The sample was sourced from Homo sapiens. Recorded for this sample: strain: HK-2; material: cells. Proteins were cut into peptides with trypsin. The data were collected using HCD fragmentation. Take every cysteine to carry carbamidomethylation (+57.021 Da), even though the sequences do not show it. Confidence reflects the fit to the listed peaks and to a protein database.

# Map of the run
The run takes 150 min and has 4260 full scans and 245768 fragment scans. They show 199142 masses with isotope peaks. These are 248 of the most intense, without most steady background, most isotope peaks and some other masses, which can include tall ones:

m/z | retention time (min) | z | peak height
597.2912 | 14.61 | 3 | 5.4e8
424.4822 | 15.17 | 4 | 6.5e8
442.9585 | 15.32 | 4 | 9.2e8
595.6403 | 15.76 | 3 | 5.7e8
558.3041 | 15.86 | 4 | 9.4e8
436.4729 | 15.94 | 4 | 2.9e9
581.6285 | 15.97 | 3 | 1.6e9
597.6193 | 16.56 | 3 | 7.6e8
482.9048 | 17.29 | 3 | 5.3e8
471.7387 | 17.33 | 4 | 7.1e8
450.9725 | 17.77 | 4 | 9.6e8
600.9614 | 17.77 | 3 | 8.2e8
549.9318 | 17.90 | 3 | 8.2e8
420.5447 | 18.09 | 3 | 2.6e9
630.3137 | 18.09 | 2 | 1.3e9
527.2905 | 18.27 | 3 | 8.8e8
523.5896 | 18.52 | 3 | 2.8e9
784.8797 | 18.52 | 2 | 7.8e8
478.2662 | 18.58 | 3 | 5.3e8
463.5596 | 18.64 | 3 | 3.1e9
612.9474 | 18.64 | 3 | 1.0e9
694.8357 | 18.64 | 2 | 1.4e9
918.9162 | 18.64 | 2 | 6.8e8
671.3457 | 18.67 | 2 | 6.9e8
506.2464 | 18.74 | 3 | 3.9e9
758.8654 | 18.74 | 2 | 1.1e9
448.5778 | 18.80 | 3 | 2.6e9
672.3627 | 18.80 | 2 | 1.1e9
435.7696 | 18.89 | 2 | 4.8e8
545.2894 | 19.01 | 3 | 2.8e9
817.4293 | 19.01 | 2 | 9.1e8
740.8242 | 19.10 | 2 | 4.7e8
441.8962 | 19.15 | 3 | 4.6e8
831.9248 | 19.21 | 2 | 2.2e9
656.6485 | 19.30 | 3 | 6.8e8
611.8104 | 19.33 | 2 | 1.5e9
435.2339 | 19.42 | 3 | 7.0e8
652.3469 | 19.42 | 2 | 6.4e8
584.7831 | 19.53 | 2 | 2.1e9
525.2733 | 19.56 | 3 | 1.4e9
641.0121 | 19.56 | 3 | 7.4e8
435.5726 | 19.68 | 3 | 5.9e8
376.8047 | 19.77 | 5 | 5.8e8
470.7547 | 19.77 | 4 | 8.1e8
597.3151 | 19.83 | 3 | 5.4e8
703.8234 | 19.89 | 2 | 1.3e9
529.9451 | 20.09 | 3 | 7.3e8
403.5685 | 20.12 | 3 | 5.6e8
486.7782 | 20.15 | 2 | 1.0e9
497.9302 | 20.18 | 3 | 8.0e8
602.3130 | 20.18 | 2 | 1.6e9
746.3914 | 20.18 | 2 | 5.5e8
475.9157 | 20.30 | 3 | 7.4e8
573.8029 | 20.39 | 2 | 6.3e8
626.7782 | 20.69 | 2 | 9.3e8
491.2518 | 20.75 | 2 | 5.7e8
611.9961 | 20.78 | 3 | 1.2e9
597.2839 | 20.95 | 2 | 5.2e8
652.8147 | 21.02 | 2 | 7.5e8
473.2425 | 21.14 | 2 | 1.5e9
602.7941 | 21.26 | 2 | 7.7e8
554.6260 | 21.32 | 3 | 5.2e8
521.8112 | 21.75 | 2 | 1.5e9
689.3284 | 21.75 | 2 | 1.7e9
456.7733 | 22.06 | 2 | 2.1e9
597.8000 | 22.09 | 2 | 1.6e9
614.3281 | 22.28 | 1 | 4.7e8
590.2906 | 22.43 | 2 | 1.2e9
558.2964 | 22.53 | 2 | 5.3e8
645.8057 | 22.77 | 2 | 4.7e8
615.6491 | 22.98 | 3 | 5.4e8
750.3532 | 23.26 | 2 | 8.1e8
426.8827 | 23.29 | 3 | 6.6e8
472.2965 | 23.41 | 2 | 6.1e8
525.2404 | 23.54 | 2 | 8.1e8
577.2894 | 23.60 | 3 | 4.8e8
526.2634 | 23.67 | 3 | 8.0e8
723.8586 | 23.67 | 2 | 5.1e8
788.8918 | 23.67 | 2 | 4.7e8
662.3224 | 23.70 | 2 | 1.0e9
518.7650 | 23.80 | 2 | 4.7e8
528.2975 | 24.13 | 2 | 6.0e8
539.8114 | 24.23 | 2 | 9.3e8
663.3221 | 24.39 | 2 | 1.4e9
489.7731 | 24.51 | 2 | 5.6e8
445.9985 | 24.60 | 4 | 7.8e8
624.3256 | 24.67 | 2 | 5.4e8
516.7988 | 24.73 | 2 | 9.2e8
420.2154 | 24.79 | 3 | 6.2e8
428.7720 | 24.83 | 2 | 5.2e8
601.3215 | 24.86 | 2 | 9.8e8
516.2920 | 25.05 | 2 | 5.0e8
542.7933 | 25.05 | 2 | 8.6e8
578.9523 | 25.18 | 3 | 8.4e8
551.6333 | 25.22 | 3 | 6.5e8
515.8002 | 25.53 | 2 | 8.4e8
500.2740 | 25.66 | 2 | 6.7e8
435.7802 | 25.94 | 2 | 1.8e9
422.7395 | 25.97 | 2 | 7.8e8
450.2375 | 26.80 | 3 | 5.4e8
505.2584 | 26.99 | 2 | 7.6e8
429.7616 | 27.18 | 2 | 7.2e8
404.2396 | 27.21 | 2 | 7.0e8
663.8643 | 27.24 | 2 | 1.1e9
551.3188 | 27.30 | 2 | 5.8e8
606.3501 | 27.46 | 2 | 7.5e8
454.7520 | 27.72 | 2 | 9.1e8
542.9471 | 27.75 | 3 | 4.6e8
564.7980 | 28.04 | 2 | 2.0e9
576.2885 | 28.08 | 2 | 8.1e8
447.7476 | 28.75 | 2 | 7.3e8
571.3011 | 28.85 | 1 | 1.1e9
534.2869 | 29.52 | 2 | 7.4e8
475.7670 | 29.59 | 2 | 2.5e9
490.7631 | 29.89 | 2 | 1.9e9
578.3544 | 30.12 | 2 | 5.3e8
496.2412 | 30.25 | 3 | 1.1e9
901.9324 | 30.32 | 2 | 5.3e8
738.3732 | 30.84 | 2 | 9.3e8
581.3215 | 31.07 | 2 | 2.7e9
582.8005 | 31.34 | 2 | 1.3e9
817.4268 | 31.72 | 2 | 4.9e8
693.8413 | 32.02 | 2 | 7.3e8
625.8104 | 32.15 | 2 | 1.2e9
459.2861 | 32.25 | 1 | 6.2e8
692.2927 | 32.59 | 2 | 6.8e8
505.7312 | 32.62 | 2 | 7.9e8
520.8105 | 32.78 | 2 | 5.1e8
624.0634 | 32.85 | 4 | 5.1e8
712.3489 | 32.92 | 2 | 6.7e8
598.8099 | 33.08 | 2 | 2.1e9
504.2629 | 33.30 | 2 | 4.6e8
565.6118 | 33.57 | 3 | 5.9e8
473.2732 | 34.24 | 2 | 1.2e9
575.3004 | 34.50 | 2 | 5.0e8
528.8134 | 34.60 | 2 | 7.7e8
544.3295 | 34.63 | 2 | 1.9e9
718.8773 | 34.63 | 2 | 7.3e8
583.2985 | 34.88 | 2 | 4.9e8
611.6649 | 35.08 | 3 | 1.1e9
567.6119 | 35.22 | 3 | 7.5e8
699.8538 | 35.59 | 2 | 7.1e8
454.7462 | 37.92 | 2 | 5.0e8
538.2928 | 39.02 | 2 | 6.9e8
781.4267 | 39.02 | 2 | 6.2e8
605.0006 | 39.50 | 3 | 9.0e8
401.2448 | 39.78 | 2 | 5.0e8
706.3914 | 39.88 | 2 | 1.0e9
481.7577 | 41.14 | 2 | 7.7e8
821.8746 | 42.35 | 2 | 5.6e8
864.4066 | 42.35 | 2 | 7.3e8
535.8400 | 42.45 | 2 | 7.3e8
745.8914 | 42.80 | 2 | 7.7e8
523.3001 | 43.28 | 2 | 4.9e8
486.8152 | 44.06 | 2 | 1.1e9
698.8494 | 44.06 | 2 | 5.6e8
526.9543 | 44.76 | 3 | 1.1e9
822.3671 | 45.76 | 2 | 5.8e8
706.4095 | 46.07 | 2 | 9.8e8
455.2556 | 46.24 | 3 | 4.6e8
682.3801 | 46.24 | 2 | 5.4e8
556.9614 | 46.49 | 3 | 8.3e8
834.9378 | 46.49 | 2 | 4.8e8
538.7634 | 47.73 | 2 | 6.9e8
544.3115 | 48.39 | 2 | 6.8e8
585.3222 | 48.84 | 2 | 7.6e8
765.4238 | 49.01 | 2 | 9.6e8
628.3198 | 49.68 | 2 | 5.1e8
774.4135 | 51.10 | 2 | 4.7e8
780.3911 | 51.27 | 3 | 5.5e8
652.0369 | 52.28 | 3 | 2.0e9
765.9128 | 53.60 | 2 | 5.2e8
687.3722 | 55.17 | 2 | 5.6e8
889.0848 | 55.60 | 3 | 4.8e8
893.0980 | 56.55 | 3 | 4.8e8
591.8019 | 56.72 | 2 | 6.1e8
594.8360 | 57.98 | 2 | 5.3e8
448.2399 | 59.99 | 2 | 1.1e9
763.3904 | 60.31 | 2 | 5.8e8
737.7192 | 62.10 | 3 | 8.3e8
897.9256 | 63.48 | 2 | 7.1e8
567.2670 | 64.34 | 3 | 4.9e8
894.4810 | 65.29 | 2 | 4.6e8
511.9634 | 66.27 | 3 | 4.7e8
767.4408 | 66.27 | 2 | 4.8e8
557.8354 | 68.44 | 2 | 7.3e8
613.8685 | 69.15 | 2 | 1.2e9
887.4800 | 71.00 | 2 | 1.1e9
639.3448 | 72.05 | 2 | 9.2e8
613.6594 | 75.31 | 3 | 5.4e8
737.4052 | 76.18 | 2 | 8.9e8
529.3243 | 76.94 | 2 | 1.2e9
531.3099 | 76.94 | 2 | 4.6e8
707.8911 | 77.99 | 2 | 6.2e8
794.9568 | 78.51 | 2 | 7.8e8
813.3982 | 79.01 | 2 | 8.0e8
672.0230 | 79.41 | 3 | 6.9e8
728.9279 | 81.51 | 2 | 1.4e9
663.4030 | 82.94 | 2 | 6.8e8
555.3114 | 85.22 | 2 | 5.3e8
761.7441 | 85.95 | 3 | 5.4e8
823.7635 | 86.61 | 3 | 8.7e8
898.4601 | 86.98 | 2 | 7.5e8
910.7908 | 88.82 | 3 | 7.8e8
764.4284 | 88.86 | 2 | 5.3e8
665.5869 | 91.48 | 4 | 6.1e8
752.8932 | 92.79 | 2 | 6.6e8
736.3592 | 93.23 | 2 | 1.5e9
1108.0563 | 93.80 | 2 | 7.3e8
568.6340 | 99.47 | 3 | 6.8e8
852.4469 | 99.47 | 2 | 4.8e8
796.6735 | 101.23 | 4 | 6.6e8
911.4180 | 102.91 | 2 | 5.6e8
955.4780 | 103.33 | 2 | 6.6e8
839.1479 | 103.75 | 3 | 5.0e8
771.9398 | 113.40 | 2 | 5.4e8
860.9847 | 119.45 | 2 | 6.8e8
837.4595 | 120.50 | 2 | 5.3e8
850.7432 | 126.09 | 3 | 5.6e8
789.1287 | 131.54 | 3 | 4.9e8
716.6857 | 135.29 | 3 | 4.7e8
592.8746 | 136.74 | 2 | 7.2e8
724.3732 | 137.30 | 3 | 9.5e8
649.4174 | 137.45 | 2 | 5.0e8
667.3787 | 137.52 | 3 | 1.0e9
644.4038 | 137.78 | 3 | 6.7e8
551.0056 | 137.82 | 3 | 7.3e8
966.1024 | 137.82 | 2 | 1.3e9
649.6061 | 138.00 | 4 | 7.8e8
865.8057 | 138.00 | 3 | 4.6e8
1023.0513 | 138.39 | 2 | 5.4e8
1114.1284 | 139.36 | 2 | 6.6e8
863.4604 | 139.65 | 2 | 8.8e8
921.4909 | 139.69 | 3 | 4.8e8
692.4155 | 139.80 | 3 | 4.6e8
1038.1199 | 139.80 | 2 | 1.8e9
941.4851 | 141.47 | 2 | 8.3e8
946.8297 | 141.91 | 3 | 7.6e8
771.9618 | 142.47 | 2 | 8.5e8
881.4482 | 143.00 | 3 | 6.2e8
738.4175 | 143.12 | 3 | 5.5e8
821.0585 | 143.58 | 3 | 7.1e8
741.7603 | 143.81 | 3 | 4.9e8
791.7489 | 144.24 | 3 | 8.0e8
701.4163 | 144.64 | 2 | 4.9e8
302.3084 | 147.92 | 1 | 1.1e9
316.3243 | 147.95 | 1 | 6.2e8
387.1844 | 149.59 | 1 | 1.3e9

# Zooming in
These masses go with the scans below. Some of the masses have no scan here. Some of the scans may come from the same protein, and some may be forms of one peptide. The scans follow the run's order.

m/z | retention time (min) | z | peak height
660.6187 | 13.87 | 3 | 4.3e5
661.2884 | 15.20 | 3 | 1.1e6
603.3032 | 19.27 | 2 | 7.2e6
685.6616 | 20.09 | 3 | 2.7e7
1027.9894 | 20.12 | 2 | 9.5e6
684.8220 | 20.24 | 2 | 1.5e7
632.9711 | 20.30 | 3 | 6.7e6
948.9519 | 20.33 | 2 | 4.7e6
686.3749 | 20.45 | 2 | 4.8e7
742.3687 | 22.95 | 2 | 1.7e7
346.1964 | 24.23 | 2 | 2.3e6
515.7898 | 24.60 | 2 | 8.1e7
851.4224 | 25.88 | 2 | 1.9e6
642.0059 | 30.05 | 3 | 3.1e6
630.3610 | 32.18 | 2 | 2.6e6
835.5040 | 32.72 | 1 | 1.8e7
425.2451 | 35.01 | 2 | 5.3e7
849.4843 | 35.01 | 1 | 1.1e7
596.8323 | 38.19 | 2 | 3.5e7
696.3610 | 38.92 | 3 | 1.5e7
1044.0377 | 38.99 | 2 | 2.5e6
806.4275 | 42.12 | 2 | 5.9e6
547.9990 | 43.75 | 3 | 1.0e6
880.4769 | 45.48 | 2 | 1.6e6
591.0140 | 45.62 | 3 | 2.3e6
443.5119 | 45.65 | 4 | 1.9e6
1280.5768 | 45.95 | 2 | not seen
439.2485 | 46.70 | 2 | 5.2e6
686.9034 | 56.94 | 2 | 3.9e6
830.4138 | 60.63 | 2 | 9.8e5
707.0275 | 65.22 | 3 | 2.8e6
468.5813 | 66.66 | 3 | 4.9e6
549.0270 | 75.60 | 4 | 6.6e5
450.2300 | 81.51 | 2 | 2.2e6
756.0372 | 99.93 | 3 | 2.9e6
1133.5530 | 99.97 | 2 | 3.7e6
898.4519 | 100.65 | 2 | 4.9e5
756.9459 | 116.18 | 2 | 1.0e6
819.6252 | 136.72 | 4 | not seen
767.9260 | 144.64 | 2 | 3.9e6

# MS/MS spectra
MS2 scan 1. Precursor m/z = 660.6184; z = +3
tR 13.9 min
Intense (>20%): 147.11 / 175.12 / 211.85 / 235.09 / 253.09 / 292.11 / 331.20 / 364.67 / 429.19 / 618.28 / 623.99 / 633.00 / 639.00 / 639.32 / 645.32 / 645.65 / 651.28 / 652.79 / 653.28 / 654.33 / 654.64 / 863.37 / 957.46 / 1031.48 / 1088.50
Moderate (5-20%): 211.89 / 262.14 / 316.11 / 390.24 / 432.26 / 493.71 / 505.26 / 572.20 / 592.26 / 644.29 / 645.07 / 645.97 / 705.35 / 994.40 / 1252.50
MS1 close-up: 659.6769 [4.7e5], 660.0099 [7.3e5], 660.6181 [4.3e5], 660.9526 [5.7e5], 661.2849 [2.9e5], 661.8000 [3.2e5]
What each peak is: y1 at 147.11, y2 at 262.14, b6(2+) at 364.67, y3 at 390.24, b7(2+) at 429.19, b8(2+) at 493.71, y4 at 505.26, y7 at 863.37, y8 at 994.40, y10 at 1252.50
Proposed peptide: M[Oxidation]AD[Dehydrated]FHKEEMDDQDKDK (0.80)
From: Thyroid hormone receptor-associated protein 3 (THRAP3, Q9Y2W1), if the peptide is right

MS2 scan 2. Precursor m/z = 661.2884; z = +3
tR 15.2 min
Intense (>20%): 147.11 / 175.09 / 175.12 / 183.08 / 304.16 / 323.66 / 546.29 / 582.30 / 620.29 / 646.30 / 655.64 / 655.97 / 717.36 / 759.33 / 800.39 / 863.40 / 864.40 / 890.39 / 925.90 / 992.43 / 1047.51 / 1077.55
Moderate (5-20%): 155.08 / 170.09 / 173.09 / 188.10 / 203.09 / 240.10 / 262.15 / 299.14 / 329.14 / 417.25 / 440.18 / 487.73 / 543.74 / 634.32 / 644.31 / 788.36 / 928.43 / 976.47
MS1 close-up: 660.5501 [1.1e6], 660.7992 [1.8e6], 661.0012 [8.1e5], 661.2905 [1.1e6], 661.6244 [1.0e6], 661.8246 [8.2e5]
What each peak is: y1 at 147.11, a2 at 175.09, b2 at 203.09, y12(2+) at 759.33, y14(2+) at 890.39, y15(2+) at 925.90
Proposed peptide: MADFHKEEMDDQDKDK (0.90)
From: Thyroid hormone receptor-associated protein 3 (THRAP3, Q9Y2W1)

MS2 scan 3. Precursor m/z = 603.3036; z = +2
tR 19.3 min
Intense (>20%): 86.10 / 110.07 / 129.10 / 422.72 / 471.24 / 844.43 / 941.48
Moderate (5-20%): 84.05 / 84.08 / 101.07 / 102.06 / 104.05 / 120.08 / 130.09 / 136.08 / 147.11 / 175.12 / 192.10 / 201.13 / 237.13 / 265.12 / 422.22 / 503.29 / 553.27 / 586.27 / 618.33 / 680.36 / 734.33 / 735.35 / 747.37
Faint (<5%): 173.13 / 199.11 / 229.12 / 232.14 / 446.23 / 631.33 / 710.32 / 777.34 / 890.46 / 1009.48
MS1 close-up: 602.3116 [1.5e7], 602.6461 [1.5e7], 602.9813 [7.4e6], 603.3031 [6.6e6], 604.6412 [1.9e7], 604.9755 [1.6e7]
What each peak is: immonium E-18 at 84.05, immonium L/I at 86.10, immonium Q at 101.07, immonium E at 102.06, immonium Y at 136.08, y1 at 175.12, internal-TP at 199.11, internal-DL-28 at 201.13, internal-DL at 229.12, a2 at 237.13, b2 at 265.12, y7(2+) at 422.72, y8(2+) at 471.24, y4 at 503.29, y5 at 618.33, y6 at 747.37, y7 at 844.43, y8 at 941.48
Proposed peptide: YTPPEDLQSR (0.99)
From: Large ribosomal subunit protein mL50 (MRPL50, Q8N5N7)

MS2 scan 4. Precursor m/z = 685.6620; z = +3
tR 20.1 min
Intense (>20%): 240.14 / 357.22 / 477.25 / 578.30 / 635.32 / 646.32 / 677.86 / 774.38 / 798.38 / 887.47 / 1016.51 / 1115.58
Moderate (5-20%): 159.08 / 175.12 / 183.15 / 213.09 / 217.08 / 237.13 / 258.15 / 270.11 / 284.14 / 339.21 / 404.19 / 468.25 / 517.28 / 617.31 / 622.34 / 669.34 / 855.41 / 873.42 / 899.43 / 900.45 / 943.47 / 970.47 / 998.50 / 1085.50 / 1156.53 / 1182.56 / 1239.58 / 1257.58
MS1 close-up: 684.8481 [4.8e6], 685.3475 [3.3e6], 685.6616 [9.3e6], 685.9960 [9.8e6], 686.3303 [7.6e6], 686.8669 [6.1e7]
What each peak is: b2 at 159.08, y1 at 175.12, b3-18 at 270.11, y5 at 477.25, y6 at 578.30, y7-18 at 617.31, y7 at 635.32, y8 at 798.38, b8-18 at 855.41, b8 at 873.42, y9 at 899.43, b9 at 970.47, b10 at 1085.50, y12 at 1182.56, b12-18 at 1239.58, b12 at 1257.58
Proposed peptide: ASESSKPWPDATYGTGSASR (0.99)
From: Thyroid hormone receptor-associated protein 3 (THRAP3, Q9Y2W1)

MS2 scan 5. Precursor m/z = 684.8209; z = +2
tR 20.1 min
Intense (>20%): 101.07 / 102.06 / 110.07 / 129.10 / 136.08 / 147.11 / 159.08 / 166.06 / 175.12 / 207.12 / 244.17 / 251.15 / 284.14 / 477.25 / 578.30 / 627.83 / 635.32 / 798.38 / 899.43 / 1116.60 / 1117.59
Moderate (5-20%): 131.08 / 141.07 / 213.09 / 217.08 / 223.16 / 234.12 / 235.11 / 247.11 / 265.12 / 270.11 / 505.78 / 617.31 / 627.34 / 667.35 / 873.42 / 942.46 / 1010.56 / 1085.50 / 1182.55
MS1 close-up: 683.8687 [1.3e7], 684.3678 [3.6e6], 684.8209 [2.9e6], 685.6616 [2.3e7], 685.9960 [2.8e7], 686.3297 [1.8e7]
Against scan 4, the neutral mass is about 686.34 Da lighter. Shared peaks include that scan's y1, y5, y6, y7, y8, y9 and y12.
What each peak is: immonium Y at 136.08, y1 at 175.12, y5 at 477.25, y6 at 578.30, y7-18 at 617.31, y7 at 635.32, y8 at 798.38, y9 at 899.43, y11 at 1085.50, y12 at 1182.55
Proposed peptide: WPDATYGTGSASR (0.99)
From: Thyroid hormone receptor-associated protein 3 (THRAP3, Q9Y2W1)

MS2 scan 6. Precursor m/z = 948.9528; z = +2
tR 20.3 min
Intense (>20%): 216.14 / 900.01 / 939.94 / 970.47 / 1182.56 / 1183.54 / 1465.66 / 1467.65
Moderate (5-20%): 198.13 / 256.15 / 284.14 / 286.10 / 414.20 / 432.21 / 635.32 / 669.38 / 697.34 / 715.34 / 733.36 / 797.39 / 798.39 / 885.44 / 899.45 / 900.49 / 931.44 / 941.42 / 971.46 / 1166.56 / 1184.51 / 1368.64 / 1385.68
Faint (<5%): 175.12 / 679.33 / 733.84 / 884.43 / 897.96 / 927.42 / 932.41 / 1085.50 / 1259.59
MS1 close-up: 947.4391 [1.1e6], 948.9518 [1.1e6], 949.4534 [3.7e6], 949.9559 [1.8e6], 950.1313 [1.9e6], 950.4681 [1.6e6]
Relative to scan 4, this peptide measures about 158.07 Da lighter. The peaks in common include scan 4's y1, y7, y8 and y12. Shifted by that mass: that scan's b8 to 715.34 (b6 here), b10 to 927.42 (b8 here).
What each peak is: y1 at 175.12, internal-SK-18 at 198.13, internal-SK at 216.14, internal-PW-28 at 256.15, internal-PW at 284.14, b3-18 at 286.10, b4-18 at 414.20, b4 at 432.21, y7 at 635.32, b6-18 at 697.34, b6 at 715.34, y14(2+) at 733.36, y15(2+) at 797.39, y8 at 798.39, y17(2+) at 884.43, b8 at 927.42, parent-18(2+) at 939.94, y10 at 970.47, y11 at 1085.50, y12 at 1182.56, y13 at 1368.64
Proposed peptide: ESSKPWPDATYGTGSASR (0.99)
From: Thyroid hormone receptor-associated protein 3 (THRAP3, Q9Y2W1)

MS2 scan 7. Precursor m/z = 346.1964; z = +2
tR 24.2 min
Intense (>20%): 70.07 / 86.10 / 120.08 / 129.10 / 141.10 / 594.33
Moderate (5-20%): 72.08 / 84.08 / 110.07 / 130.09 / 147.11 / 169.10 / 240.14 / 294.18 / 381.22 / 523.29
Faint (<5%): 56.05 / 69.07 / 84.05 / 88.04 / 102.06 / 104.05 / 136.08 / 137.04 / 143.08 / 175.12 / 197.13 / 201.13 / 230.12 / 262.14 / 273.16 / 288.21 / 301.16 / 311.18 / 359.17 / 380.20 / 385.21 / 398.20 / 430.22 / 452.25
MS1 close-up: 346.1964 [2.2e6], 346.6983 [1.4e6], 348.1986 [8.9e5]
What each peak is: immonium P at 70.07, immonium K-17 at 84.08, immonium F at 120.08, y1-18 at 129.10, y1-17 at 130.09, a2 at 141.10, internal-AA at 143.08, y1 at 147.11, b2 at 169.10, internal-AAS at 230.12, b3 at 240.14, y2 at 294.18, b4 at 311.18, b5-18 at 380.20, y3 at 381.22, b5 at 398.20, y4 at 452.25, y5 at 523.29, y6 at 594.33
Proposed peptide: PAAASFK (0.99)
From: Bifunctional purine biosynthesis protein ATIC (ATIC, P31939)

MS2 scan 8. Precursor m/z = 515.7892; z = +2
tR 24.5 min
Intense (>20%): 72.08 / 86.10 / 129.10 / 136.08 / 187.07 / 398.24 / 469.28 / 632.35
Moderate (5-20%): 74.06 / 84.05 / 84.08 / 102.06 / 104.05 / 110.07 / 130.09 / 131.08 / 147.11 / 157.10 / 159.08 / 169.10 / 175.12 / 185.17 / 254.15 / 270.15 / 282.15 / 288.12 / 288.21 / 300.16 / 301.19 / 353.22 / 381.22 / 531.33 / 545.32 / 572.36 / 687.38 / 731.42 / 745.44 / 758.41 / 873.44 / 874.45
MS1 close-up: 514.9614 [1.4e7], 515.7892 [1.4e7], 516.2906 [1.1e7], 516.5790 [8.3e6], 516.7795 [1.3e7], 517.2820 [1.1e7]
What each peak is: immonium V at 72.08, immonium E-18 at 84.05, immonium K-17 at 84.08, immonium L/I at 86.10, a1 at 102.06, y1-18 at 129.10, y1-17 at 130.09, immonium Y at 136.08, y1 at 147.11, a2 at 159.08, internal-AP at 169.10, b2 at 187.07, b3-18 at 282.15, b3 at 300.16, y3 at 301.19, b4-18 at 381.22, y4 at 398.24, y5 at 469.28, y6 at 632.35, y7 at 731.42
Proposed peptide: EGLVYAPPGK (0.99)
From: Thyroid hormone receptor-associated protein 3 (THRAP3, Q9Y2W1)

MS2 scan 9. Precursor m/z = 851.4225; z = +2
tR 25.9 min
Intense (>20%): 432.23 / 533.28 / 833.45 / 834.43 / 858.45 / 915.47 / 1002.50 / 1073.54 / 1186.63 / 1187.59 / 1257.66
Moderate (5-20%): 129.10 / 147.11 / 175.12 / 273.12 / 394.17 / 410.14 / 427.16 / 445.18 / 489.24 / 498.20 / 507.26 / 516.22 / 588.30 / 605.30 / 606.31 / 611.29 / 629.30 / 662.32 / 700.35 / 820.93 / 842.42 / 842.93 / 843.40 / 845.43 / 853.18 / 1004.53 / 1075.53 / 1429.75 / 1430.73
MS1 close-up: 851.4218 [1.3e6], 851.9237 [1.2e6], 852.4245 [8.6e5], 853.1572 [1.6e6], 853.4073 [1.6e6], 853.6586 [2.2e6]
What each peak is: y1-18 at 129.10, y1 at 147.11, b3 at 273.12, b5-18 at 427.16, y4 at 432.23, b6-18 at 498.20, y5 at 533.28, b7-18 at 611.29, b7 at 629.30, y6 at 662.32, parent-18(2+) at 842.42, parent-18(2+) iso1 at 842.93, y8 at 858.45, y9 at 915.47, y10 at 1002.50, y11 at 1073.54, y12 at 1186.63, y13 at 1257.66
Proposed peptide: SGQGDALASGPVETGPMK (0.99)
From: Serine/threonine-protein kinase mTOR (MTOR, P42345)

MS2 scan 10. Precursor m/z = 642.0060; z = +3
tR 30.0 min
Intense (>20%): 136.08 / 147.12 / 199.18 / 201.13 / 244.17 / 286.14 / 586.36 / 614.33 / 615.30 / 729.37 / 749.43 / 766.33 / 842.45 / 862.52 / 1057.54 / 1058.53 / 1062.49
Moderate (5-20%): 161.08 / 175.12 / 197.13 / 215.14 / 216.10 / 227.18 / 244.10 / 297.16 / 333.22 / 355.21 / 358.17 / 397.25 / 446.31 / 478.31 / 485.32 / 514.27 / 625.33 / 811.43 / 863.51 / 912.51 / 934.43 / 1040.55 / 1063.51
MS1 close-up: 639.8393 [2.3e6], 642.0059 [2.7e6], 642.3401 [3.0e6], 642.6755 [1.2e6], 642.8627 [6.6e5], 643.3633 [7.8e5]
What each peak is: immonium Y at 136.08, y1 at 147.12, a2 at 161.08, y2 at 244.17, y4 at 485.32, y5 at 586.36, y6 at 749.43, b7 at 766.33, y14(2+) at 811.43, y7 at 862.52, b9 at 934.43, b10 at 1062.49
Proposed peptide: GMNPHQTPAQLYTLQPK (0.99)
From: Bifunctional purine biosynthesis protein ATIC (ATIC, P31939)

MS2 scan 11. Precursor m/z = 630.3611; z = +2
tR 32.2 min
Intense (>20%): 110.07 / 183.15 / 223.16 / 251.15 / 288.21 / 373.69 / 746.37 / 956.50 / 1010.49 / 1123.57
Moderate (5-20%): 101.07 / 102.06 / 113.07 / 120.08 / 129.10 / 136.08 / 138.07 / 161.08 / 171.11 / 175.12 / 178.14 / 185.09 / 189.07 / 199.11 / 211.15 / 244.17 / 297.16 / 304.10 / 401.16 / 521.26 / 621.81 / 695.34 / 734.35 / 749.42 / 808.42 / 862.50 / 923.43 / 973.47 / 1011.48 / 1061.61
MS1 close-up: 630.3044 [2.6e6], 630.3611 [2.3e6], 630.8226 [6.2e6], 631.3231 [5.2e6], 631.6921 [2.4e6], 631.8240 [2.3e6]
What each peak is: immonium Q at 101.07, y1-18 at 129.10, immonium Y at 136.08, a2 at 171.11, b2 at 199.11, y6 at 749.42, y7 at 862.50, y9 at 1061.61
Proposed peptide: TPAQLYTLQPK (0.40)
From: Bifunctional purine biosynthesis protein ATIC (ATIC, P31939), if the peptide is right

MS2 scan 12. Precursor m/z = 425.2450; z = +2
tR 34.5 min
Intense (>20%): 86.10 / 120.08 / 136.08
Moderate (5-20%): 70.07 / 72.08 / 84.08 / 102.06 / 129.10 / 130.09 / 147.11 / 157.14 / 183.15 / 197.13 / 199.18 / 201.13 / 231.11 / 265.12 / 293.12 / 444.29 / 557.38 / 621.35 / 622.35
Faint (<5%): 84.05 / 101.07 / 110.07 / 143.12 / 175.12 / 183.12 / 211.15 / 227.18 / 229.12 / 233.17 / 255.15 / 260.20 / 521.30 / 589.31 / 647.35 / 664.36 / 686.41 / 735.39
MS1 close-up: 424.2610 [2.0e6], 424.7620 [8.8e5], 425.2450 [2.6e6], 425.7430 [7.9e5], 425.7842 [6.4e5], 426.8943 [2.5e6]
What each peak is: immonium P at 70.07, immonium E-18 at 84.05, immonium K-17 at 84.08, immonium L/I at 86.10, immonium E at 102.06, y1-18 at 129.10, y1-17 at 130.09, immonium Y at 136.08, y1 at 147.11, internal-SL-18 at 183.12, internal-IP-28 at 183.15, internal-SL at 201.13, internal-IP at 211.15, y2 at 260.20, a2 at 265.12, b2 at 293.12, y4 at 444.29, y5 at 557.38, y6 at 686.41
Proposed peptide: YEIPSLK (0.98)
From: CDK5 regulatory subunit-associated protein 3 (CDK5RAP3, Q96JB5)

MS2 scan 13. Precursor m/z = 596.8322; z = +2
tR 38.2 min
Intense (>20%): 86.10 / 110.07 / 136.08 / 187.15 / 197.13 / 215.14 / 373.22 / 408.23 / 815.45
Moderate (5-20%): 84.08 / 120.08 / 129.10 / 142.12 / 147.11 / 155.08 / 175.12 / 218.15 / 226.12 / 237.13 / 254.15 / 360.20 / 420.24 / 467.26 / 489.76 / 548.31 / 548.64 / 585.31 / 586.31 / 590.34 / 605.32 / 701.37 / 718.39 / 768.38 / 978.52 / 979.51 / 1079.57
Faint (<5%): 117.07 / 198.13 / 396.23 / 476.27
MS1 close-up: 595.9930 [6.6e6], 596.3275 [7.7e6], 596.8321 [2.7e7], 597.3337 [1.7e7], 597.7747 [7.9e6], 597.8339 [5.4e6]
What each peak is: immonium K-17 at 84.08, immonium L/I at 86.10, y1-18 at 129.10, immonium Y at 136.08, y1 at 147.11, a2 at 187.15, b2-18 at 197.13, internal-PQ-28 at 198.13, b2 at 215.14, y2 at 218.15, internal-PQ at 226.12, b3-18 at 360.20, internal-PQGL at 396.23, y8(2+) at 408.23, y4 at 420.24, internal-PQGLA at 467.26, y9(2+) at 489.76, b5-18 at 585.31, y6 at 590.34, y7-17 at 701.37, y7 at 718.39, y8 at 815.45, y9 at 978.52, y10 at 1079.57
Proposed peptide: ITYPQGLAMAK (0.99)
From: Ras-related C3 botulinum toxin substrate 1 (RAC1, P63000)

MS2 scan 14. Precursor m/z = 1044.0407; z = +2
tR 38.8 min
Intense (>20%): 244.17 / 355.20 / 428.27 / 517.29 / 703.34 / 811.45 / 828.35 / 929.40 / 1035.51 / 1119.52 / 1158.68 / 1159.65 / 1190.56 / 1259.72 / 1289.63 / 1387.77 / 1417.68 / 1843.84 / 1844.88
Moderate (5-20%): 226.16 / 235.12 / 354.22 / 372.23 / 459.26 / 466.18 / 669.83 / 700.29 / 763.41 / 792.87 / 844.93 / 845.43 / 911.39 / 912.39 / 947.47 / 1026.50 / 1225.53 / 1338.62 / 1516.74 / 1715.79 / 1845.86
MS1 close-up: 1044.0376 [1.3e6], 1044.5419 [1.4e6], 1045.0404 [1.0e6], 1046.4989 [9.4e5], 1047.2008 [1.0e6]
Relative to scan 10, the neutral mass is about 163.07 Da heavier. Recurring here: that scan's y2 and y14(2+). Shifted by that mass: that scan's b7 to 929.40 (b8 here), b10 to 1225.53 (b11 here).
What each peak is: internal-PH at 235.12, y2 at 244.17, y3-18 at 354.22, y3-17 at 355.20, y3 at 372.23, b4 at 466.18, b12(2+) at 669.83, b6 at 700.29, b14-18(2+) at 792.87, y14(2+) at 811.45, b7 at 828.35, b8-18 at 911.39, b8-18 iso1 at 912.39, b8 at 929.40, parent-17(2+) at 1035.51, y10 at 1158.68, b11 at 1225.53, y11 at 1259.72, b12 at 1338.62, y12 at 1387.77
Proposed peptide: YGMNPHQTPAQLYTLQPK (0.90)
From: Bifunctional purine biosynthesis protein ATIC (ATIC, P31939)

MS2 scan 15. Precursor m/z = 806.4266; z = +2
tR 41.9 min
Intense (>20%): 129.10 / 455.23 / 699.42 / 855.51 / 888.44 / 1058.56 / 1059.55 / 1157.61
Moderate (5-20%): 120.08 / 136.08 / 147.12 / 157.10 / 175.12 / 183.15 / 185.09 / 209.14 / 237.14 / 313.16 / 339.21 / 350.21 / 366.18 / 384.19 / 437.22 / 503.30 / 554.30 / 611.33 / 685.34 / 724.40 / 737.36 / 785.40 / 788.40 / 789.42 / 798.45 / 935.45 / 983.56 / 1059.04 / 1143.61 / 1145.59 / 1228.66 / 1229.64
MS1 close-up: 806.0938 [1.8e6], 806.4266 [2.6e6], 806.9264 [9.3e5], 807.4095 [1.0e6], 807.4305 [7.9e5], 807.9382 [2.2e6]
What each peak is: y1-18 at 129.10, y1 at 147.12, a2 at 157.10, b2 at 185.09, b4 at 313.16, b5-18 at 366.18, b5 at 384.19, b6-18 at 437.22, b6 at 455.23, b7 at 554.30, b8 at 611.33, b9 at 724.40, y8 at 888.44, y10 at 1058.56, y11 at 1157.61, y12 at 1228.66
Proposed peptide: SPAGAAVGIPLSEDEAK (0.90)
From: Bifunctional purine biosynthesis protein ATIC (ATIC, P31939)

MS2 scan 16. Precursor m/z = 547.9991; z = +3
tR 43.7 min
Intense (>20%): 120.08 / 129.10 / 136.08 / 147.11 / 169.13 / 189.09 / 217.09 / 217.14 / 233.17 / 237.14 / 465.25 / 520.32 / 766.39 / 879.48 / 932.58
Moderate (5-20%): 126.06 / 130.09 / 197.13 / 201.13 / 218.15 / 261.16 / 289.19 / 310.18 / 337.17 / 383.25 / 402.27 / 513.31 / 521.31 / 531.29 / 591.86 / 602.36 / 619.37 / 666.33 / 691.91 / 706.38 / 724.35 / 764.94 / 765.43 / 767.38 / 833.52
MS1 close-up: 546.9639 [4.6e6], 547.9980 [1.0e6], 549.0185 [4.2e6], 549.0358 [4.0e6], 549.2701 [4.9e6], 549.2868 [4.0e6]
What each peak is: immonium F at 120.08, y1-18 at 129.10, y1-17 at 130.09, y1 at 147.11, a2 at 233.17, b2 at 261.16, y5(2+) at 310.18, internal-AQH at 337.17, y3 at 383.25, y10(2+) at 591.86, y5-17 at 602.36, y5 at 619.37, y13(2+) at 764.94, y8 at 932.58
Proposed peptide: LFAQHIVTIVHHVK (0.99)
From: Thyroid hormone receptor-associated protein 3 (THRAP3, Q9Y2W1)

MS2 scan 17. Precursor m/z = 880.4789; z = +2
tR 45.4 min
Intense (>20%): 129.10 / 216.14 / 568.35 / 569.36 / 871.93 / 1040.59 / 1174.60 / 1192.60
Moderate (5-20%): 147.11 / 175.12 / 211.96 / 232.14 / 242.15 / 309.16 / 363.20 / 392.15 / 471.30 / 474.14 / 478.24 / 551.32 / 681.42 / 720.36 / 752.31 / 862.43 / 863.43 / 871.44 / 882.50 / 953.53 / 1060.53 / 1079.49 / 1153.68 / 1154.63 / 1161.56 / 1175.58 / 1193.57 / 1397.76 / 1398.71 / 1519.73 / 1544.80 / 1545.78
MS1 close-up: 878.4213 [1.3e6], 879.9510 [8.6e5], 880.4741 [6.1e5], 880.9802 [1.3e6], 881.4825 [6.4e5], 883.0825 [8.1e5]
What each peak is: y1-18 at 129.10, y1 at 147.11, b2 at 216.14, internal-PPN at 309.16, b3 at 363.20, internal-FDE at 392.15, y4 at 471.30, b4 at 478.24, y5-17 at 551.32, y5 at 568.35, y6 at 681.42, b6 at 720.36, parent-18(2+) at 871.44, y8 at 882.50, y9 at 953.53, y10 at 1040.59, b10 at 1079.49, y11 at 1153.68, b11-18 at 1174.60, b11-17 at 1175.58, b11 at 1192.60, y13 at 1397.76, y14 at 1544.80
Proposed peptide: SKFDELSASNLPPNLK (0.99)
From: Large ribosomal subunit protein mL50 (MRPL50, Q8N5N7)

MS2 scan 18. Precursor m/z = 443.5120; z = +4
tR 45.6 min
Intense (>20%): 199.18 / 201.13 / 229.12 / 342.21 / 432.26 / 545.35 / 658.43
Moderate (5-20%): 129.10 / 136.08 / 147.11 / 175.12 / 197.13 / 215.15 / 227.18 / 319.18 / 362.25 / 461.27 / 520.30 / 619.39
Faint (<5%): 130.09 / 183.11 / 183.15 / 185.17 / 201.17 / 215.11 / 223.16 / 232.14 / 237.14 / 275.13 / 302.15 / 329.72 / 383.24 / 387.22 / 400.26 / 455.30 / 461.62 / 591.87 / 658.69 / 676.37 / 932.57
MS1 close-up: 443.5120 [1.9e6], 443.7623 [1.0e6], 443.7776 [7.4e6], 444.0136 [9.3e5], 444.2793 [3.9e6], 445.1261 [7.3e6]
Compared with scan 16, this peptide measures about 129.04 Da heavier. The peaks in common include scan 16's y1, y3, y8 and y10(2+).
What each peak is: y1-18 at 129.10, y1-17 at 130.09, y1 at 147.11, y3 at 383.24, y12(3+) at 461.27, y4 at 520.30, y10(2+) at 591.87, y8 at 932.57
Proposed peptide: ELFAQHIVTIVHHVK (0.85)
From: Thyroid hormone receptor-associated protein 3 (THRAP3, Q9Y2W1)

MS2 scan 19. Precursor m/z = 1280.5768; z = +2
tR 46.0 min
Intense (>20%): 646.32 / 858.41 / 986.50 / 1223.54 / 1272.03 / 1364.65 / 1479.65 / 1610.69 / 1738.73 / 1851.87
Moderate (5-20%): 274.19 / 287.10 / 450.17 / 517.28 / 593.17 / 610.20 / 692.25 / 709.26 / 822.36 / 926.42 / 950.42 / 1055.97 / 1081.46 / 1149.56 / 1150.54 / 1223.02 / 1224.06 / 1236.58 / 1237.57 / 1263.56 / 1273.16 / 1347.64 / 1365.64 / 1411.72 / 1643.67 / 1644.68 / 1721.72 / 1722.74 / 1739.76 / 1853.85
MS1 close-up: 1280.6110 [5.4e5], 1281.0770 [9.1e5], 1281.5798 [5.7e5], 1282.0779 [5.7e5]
What each peak is: y2 at 274.19, b3 at 287.10, b4 at 450.17, y4 at 517.28, b5-17 at 593.17, b5 at 610.20, y5 at 646.32, b6-17 at 692.25, b6 at 709.26, b7 at 822.36, y7 at 858.41, y15(2+) at 926.42, b8 at 950.42, y8 at 986.50, y17(2+) at 1055.97, b9 at 1081.46, y9 at 1149.56, y20(2+) at 1223.02, y10 at 1236.58, parent-17(2+) at 1272.03, y11-17 at 1347.64, y11 at 1364.65, y12 at 1479.65, y13 at 1610.69, y14-17 at 1721.72, y15 at 1851.87
Proposed peptide: N[Deamidated]GNYCVLQMDQSYKPDENEVR (0.55); alternatively NGN[Deamidated]YCVLQMDQSYKPDENEVR (0.40)
From: Bifunctional purine biosynthesis protein ATIC (ATIC, P31939)

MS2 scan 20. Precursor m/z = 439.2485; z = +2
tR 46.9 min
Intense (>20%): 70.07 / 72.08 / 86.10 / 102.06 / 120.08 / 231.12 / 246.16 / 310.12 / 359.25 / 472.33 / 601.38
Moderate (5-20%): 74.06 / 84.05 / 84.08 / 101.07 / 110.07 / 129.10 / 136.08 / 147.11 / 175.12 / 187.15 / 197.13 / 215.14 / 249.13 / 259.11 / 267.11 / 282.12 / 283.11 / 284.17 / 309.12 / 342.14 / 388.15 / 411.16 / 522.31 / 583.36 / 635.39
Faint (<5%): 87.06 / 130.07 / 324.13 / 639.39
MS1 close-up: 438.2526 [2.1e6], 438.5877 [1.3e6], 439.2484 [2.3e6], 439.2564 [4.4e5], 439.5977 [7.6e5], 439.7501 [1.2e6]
What each peak is: immonium E-18 at 84.05, immonium L/I at 86.10, a1 at 102.06, immonium F at 120.08, y1 at 175.12, y2 at 246.16, a2 at 249.13, b2-18 at 259.11, y3 at 359.25, y4 at 472.33, y5 at 601.38
Proposed peptide: EFELLAR (0.99)
From: DnaJ homolog subfamily C member 10 (DNAJC10, Q8IXB1)

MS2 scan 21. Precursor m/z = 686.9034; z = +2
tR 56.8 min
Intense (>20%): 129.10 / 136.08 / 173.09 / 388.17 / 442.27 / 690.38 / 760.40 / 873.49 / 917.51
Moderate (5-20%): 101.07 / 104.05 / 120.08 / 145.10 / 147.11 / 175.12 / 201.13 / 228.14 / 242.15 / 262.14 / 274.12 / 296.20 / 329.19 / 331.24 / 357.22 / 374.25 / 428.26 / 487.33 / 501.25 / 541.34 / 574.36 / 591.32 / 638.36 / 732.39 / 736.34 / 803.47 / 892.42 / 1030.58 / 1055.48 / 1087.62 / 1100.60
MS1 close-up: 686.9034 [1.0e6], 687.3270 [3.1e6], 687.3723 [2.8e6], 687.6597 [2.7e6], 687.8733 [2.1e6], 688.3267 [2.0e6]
What each peak is: y1-18 at 129.10, a2 at 145.10, y1 at 147.11, b2 at 173.09, y2-17 at 201.13, internal-ALG at 242.15, y7 at 591.32, y8 at 690.38, y9 at 803.47, y10 at 917.51, y11 at 1030.58, y12 at 1087.62
Proposed peptide: TALGLNLVASGGTAK (0.99)
From: Bifunctional purine biosynthesis protein ATIC (ATIC, P31939)

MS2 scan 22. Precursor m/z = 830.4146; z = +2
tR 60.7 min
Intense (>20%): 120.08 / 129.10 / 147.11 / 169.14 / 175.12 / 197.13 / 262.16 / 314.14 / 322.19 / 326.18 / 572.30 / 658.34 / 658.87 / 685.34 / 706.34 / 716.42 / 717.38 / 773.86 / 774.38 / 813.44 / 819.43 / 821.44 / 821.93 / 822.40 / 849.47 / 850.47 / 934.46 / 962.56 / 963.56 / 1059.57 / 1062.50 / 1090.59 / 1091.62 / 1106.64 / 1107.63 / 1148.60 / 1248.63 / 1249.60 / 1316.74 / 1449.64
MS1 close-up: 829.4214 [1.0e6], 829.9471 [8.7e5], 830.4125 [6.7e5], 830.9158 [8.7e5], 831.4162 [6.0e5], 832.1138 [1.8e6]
What each peak is: y1 at 175.12, y2 at 262.16, y6 at 706.34, y13(2+) at 773.86, y7 at 819.43, y8 at 934.46, y9 at 1062.50, y12 at 1449.64
Proposed peptide: LPSNWQDISLEDSR (0.99)
From: Large ribosomal subunit protein mL50 (MRPL50, Q8N5N7)

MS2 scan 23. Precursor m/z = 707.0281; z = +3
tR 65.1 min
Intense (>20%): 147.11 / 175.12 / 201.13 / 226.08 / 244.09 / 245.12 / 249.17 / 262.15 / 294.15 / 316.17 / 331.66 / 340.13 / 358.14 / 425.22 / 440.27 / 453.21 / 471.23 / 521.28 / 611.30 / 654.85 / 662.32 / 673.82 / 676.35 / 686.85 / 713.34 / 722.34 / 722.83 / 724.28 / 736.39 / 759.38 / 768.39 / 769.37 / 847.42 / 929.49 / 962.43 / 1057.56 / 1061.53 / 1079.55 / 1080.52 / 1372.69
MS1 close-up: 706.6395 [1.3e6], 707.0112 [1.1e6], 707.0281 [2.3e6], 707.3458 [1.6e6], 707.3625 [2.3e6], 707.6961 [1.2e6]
What each peak is: no ion series assigned
Proposed peptide: none found

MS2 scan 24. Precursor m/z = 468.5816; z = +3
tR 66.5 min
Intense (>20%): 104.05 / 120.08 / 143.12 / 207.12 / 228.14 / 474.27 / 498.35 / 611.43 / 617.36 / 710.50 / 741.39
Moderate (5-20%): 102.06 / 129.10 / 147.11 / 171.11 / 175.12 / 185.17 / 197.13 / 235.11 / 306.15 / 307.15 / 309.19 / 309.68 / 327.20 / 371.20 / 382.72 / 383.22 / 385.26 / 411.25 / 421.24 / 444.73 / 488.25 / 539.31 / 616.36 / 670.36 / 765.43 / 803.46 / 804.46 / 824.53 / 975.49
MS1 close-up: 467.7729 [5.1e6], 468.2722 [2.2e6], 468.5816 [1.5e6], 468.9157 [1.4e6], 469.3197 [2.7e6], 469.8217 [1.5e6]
What each peak is: a1 at 102.06, immonium M at 104.05, immonium F at 120.08, y1 at 175.12, internal-SFA at 306.15, y6(2+) at 371.20, y3 at 411.25, y7(2+) at 444.73, y8(2+) at 488.25, y4 at 539.31, y6 at 741.39, y8 at 975.49
Proposed peptide: ESLVSFAMQHVR (0.99)
From: DnaJ homolog subfamily C member 10 (DNAJC10, Q8IXB1)

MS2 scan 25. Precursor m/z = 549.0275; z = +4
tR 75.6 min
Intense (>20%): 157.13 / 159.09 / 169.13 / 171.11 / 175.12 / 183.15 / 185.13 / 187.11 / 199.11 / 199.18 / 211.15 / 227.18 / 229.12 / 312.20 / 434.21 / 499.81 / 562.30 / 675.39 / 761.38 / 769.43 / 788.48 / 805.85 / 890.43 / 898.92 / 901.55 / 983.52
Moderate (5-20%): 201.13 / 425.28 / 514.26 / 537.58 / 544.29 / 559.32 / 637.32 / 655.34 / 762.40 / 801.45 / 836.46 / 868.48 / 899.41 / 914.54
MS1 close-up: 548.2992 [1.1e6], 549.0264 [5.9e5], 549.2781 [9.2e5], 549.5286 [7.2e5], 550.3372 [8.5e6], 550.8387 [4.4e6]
What each peak is: immonium W at 159.09, b2 at 171.11, y1 at 175.12, y13(3+) at 537.58, y7 at 761.38, y13(2+) at 805.85, y8 at 890.43, y14(2+) at 898.92
Proposed peptide: VAILWHEMWHEGLEEASR (0.90)
From: Serine/threonine-protein kinase mTOR (MTOR, P42345)

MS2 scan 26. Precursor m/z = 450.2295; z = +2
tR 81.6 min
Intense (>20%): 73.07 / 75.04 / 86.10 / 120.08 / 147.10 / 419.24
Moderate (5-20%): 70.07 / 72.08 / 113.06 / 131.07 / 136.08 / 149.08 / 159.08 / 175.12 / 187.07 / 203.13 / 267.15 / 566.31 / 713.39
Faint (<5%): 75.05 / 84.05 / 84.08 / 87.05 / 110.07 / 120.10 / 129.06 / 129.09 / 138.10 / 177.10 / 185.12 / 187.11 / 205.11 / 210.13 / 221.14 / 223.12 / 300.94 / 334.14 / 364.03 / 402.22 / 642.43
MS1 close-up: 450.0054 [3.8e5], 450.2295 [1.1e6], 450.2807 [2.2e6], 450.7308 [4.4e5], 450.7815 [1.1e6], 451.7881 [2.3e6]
What each peak is: immonium P at 70.07, immonium F at 120.08, a2 at 159.08, y1 at 175.12, b2 at 187.07, b3 at 334.14, y3-17 at 402.22, y3 at 419.24, y4 at 566.31, y5 at 713.39
Proposed peptide: DAFFPFR (0.95)
From: Bifunctional purine biosynthesis protein ATIC (ATIC, P31939)

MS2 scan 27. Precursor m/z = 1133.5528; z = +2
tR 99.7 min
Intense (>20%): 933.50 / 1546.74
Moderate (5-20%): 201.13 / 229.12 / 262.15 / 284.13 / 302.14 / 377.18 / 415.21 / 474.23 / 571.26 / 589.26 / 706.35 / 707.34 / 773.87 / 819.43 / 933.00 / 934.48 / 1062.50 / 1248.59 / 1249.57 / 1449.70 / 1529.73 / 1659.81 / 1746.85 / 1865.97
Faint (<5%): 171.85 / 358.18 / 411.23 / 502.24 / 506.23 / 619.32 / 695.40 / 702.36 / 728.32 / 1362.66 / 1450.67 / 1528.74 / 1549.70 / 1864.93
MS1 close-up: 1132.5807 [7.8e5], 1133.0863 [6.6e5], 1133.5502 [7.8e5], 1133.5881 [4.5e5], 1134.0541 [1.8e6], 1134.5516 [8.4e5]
Relative to scan 22, the neutral mass is about 606.28 Da heavier. Recurring here: that scan's y2, y6, y7, y9 and y13(2+).
What each peak is: a2 at 201.13, b2 at 229.12, y2 at 262.15, b3-18 at 358.18, y3 at 377.18, y4 at 506.23, b6-18 at 589.26, y6 at 706.35, y13(2+) at 773.87, y7 at 819.43, y9 at 1062.50, y10 at 1248.59, y14 at 1659.81, y15 at 1746.85
Proposed peptide: EVFGSSLPSNWQDISLEDSR (0.99)
From: Large ribosomal subunit protein mL50 (MRPL50, Q8N5N7)

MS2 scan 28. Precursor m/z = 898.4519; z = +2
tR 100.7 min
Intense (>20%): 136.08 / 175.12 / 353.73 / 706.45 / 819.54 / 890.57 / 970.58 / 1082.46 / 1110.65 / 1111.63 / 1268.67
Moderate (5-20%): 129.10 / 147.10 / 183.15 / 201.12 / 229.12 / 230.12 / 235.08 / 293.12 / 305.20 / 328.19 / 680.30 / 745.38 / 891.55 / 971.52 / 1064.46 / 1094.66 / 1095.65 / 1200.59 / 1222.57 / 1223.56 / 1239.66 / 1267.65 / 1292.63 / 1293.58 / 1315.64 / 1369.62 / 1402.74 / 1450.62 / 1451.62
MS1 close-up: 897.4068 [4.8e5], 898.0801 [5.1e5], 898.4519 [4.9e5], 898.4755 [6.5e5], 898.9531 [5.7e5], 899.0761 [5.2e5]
What each peak is: immonium Y at 136.08, y1 at 175.12, y8 at 970.58, y10 at 1200.59, y11 at 1315.64
Proposed peptide: FGIYDDDPEIITLER (0.60)
From: DnaJ homolog subfamily C member 10 (DNAJC10, Q8IXB1), if the peptide is right

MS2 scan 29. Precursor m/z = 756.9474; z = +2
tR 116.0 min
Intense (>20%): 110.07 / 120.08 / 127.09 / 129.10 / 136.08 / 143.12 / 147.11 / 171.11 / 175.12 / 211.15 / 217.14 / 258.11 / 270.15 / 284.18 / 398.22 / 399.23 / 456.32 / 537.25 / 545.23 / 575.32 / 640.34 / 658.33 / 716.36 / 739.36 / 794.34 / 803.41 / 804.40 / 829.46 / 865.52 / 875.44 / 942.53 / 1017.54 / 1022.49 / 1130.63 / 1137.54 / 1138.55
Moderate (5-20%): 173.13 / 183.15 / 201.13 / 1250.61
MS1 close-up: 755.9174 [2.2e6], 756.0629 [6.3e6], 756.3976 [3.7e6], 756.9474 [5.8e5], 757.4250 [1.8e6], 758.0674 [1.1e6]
What each peak is: y1-18 at 129.10, y1 at 147.11, a2 at 171.11, b3 at 270.15, y5 at 575.32
Proposed peptide: TPAILESLISINNK (0.65)
From: Serine/threonine-protein kinase mTOR (MTOR, P42345), if the peptide is right

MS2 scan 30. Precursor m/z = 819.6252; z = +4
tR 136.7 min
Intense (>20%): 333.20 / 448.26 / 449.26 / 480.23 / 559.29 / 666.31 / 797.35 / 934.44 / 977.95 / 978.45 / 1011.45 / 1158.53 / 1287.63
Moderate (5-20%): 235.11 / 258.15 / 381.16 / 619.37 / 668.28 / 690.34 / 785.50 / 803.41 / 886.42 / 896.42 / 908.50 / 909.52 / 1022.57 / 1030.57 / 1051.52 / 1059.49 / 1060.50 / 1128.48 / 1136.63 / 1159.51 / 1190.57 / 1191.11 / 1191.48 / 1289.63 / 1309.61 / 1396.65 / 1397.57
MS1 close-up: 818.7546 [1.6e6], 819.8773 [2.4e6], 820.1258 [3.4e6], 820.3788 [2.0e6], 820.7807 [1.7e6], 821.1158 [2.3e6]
What each peak is: y2 at 333.20, b3 at 381.16, b4 at 480.23, y4 at 559.29, b5 at 666.31, y5 at 690.34, b6 at 797.35, y6 at 803.41, b7 at 896.42, y14(2+) at 934.44, y15(2+) at 977.95, y15(2+) iso1 at 978.45, b8 at 1011.45, y16(2+) at 1059.49, b9 at 1158.53, y9 at 1190.57, y10 at 1287.63
Proposed peptide: HNEVWMVDFYSPWCHPCQVLMPEWK (0.99)
From: DnaJ homolog subfamily C member 10 (DNAJC10, Q8IXB1)

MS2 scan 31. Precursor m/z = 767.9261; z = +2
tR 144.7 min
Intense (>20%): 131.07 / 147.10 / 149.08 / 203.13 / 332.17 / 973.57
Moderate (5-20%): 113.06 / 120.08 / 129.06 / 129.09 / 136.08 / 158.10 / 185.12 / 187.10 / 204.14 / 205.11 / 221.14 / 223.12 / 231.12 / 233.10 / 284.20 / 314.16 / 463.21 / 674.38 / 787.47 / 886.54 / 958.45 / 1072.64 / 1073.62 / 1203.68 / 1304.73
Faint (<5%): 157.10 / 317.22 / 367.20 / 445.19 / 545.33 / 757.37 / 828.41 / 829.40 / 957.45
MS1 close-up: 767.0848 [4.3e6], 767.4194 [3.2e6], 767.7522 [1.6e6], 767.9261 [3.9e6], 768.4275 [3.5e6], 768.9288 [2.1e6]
What each peak is: a2 at 203.13, y2 at 204.14, b2 at 231.12, internal-LIG at 284.20, b3-18 at 314.16, y3 at 317.22, b3 at 332.17, b4 at 463.21, y5 at 545.33, y6 at 674.38, y7 at 787.47, y8 at 886.54, y9 at 973.57, y10 at 1072.64, y11 at 1203.68, y12 at 1304.73
Proposed peptide: MVTMVSVLEDLIGK (0.99)
From: CDK5 regulatory subunit-associated protein 3 (CDK5RAP3, Q96JB5)

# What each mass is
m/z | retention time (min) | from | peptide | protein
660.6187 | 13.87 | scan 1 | M[Oxidation]AD[Dehydrated]FHKEEMDDQDKDK (uncertain) | THRAP3, if the peptide is right
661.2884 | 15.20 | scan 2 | MADFHKEEMDDQDKDK | THRAP3
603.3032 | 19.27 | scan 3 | YTPPEDLQSR | MRPL50
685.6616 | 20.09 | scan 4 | ASESSKPWPDATYGTGSASR | THRAP3
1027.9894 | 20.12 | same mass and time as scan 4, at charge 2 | ASESSKPWPDATYGTGSASR | THRAP3
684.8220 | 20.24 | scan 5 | WPDATYGTGSASR | THRAP3
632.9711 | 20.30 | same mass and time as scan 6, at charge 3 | ESSKPWPDATYGTGSASR | THRAP3
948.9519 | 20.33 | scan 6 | ESSKPWPDATYGTGSASR | THRAP3
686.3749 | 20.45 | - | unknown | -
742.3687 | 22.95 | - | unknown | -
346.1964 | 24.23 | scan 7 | PAAASFK | ATIC
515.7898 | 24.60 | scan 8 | EGLVYAPPGK | THRAP3
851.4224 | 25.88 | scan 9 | SGQGDALASGPVETGPMK | MTOR
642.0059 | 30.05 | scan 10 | GMNPHQTPAQLYTLQPK | ATIC
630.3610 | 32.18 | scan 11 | TPAQLYTLQPK (only a guess) | ATIC, if the peptide is right
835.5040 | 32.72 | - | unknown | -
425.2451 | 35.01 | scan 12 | YEIPSLK | CDK5RAP3
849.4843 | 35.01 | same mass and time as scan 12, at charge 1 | YEIPSLK | CDK5RAP3
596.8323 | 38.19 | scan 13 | ITYPQGLAMAK | RAC1
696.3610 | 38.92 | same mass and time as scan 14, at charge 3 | YGMNPHQTPAQLYTLQPK | ATIC
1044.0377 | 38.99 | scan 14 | YGMNPHQTPAQLYTLQPK | ATIC
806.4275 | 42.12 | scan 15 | SPAGAAVGIPLSEDEAK | ATIC
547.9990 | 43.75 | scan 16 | LFAQHIVTIVHHVK | THRAP3
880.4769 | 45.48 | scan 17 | SKFDELSASNLPPNLK | MRPL50
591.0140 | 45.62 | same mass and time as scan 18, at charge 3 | ELFAQHIVTIVHHVK | THRAP3
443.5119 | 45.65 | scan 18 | ELFAQHIVTIVHHVK | THRAP3
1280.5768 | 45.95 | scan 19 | N[Deamidated]GNYCVLQMDQSYKPDENEVR (site uncertain) | ATIC
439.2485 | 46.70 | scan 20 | EFELLAR | DNAJC10
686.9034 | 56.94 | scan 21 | TALGLNLVASGGTAK | ATIC
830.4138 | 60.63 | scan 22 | LPSNWQDISLEDSR | MRPL50
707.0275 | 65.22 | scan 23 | unknown | -
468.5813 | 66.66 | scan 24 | ESLVSFAMQHVR | DNAJC10
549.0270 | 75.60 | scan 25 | VAILWHEMWHEGLEEASR | MTOR
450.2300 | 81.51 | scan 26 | DAFFPFR | ATIC
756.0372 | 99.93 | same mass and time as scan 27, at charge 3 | EVFGSSLPSNWQDISLEDSR | MRPL50
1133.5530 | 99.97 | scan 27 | EVFGSSLPSNWQDISLEDSR | MRPL50
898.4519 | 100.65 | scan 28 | FGIYDDDPEIITLER (uncertain) | DNAJC10, if the peptide is right
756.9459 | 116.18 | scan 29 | TPAILESLISINNK (uncertain) | MTOR, if the peptide is right
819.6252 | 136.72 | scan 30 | HNEVWMVDFYSPWCHPCQVLMPEWK | DNAJC10
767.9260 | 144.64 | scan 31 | MVTMVSVLEDLIGK | CDK5RAP3

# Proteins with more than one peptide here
- Scans 2, 4, 5, 6, 8, 16 and 18: 7 peptides of Thyroid hormone receptor-associated protein 3 (THRAP3, Q9Y2W1). These scans cover residues 216-235, 422-437, 472-481 and 625-639 of its 955 residues. Scan 1 may belong here too.
- Scans 3, 17, 22 and 27: 4 peptides of Large ribosomal subunit protein mL50 (MRPL50, Q8N5N7). These scans cover residues 60-69, 76-95 and 138-153 of its 158 residues.
- Scans 7, 10, 14, 15, 19, 21 and 26: 7 peptides of Bifunctional purine biosynthesis protein ATIC (ATIC, P31939). These scans cover residues 25-39, 208-225, 260-266, 269-285, 359-379 and 539-545 of its 592 residues. Scan 11 may belong here too.
- Scans 9 and 25: 2 peptides of Serine/threonine-protein kinase mTOR (MTOR, P42345). These scans cover residues 1239-1256 and 2019-2036 of its 2549 residues. Scan 29 may belong here too.
- Scans 12 and 31: 2 peptides of CDK5 regulatory subunit-associated protein 3 (CDK5RAP3, Q96JB5). These scans cover residues 124-130 and 398-411 of its 506 residues.
- Scans 20, 24 and 30: 3 peptides of DnaJ homolog subfamily C member 10 (DNAJC10, Q8IXB1). These scans cover residues 223-234, 575-599 and 709-715 of its 793 residues. Scan 28 may belong here too.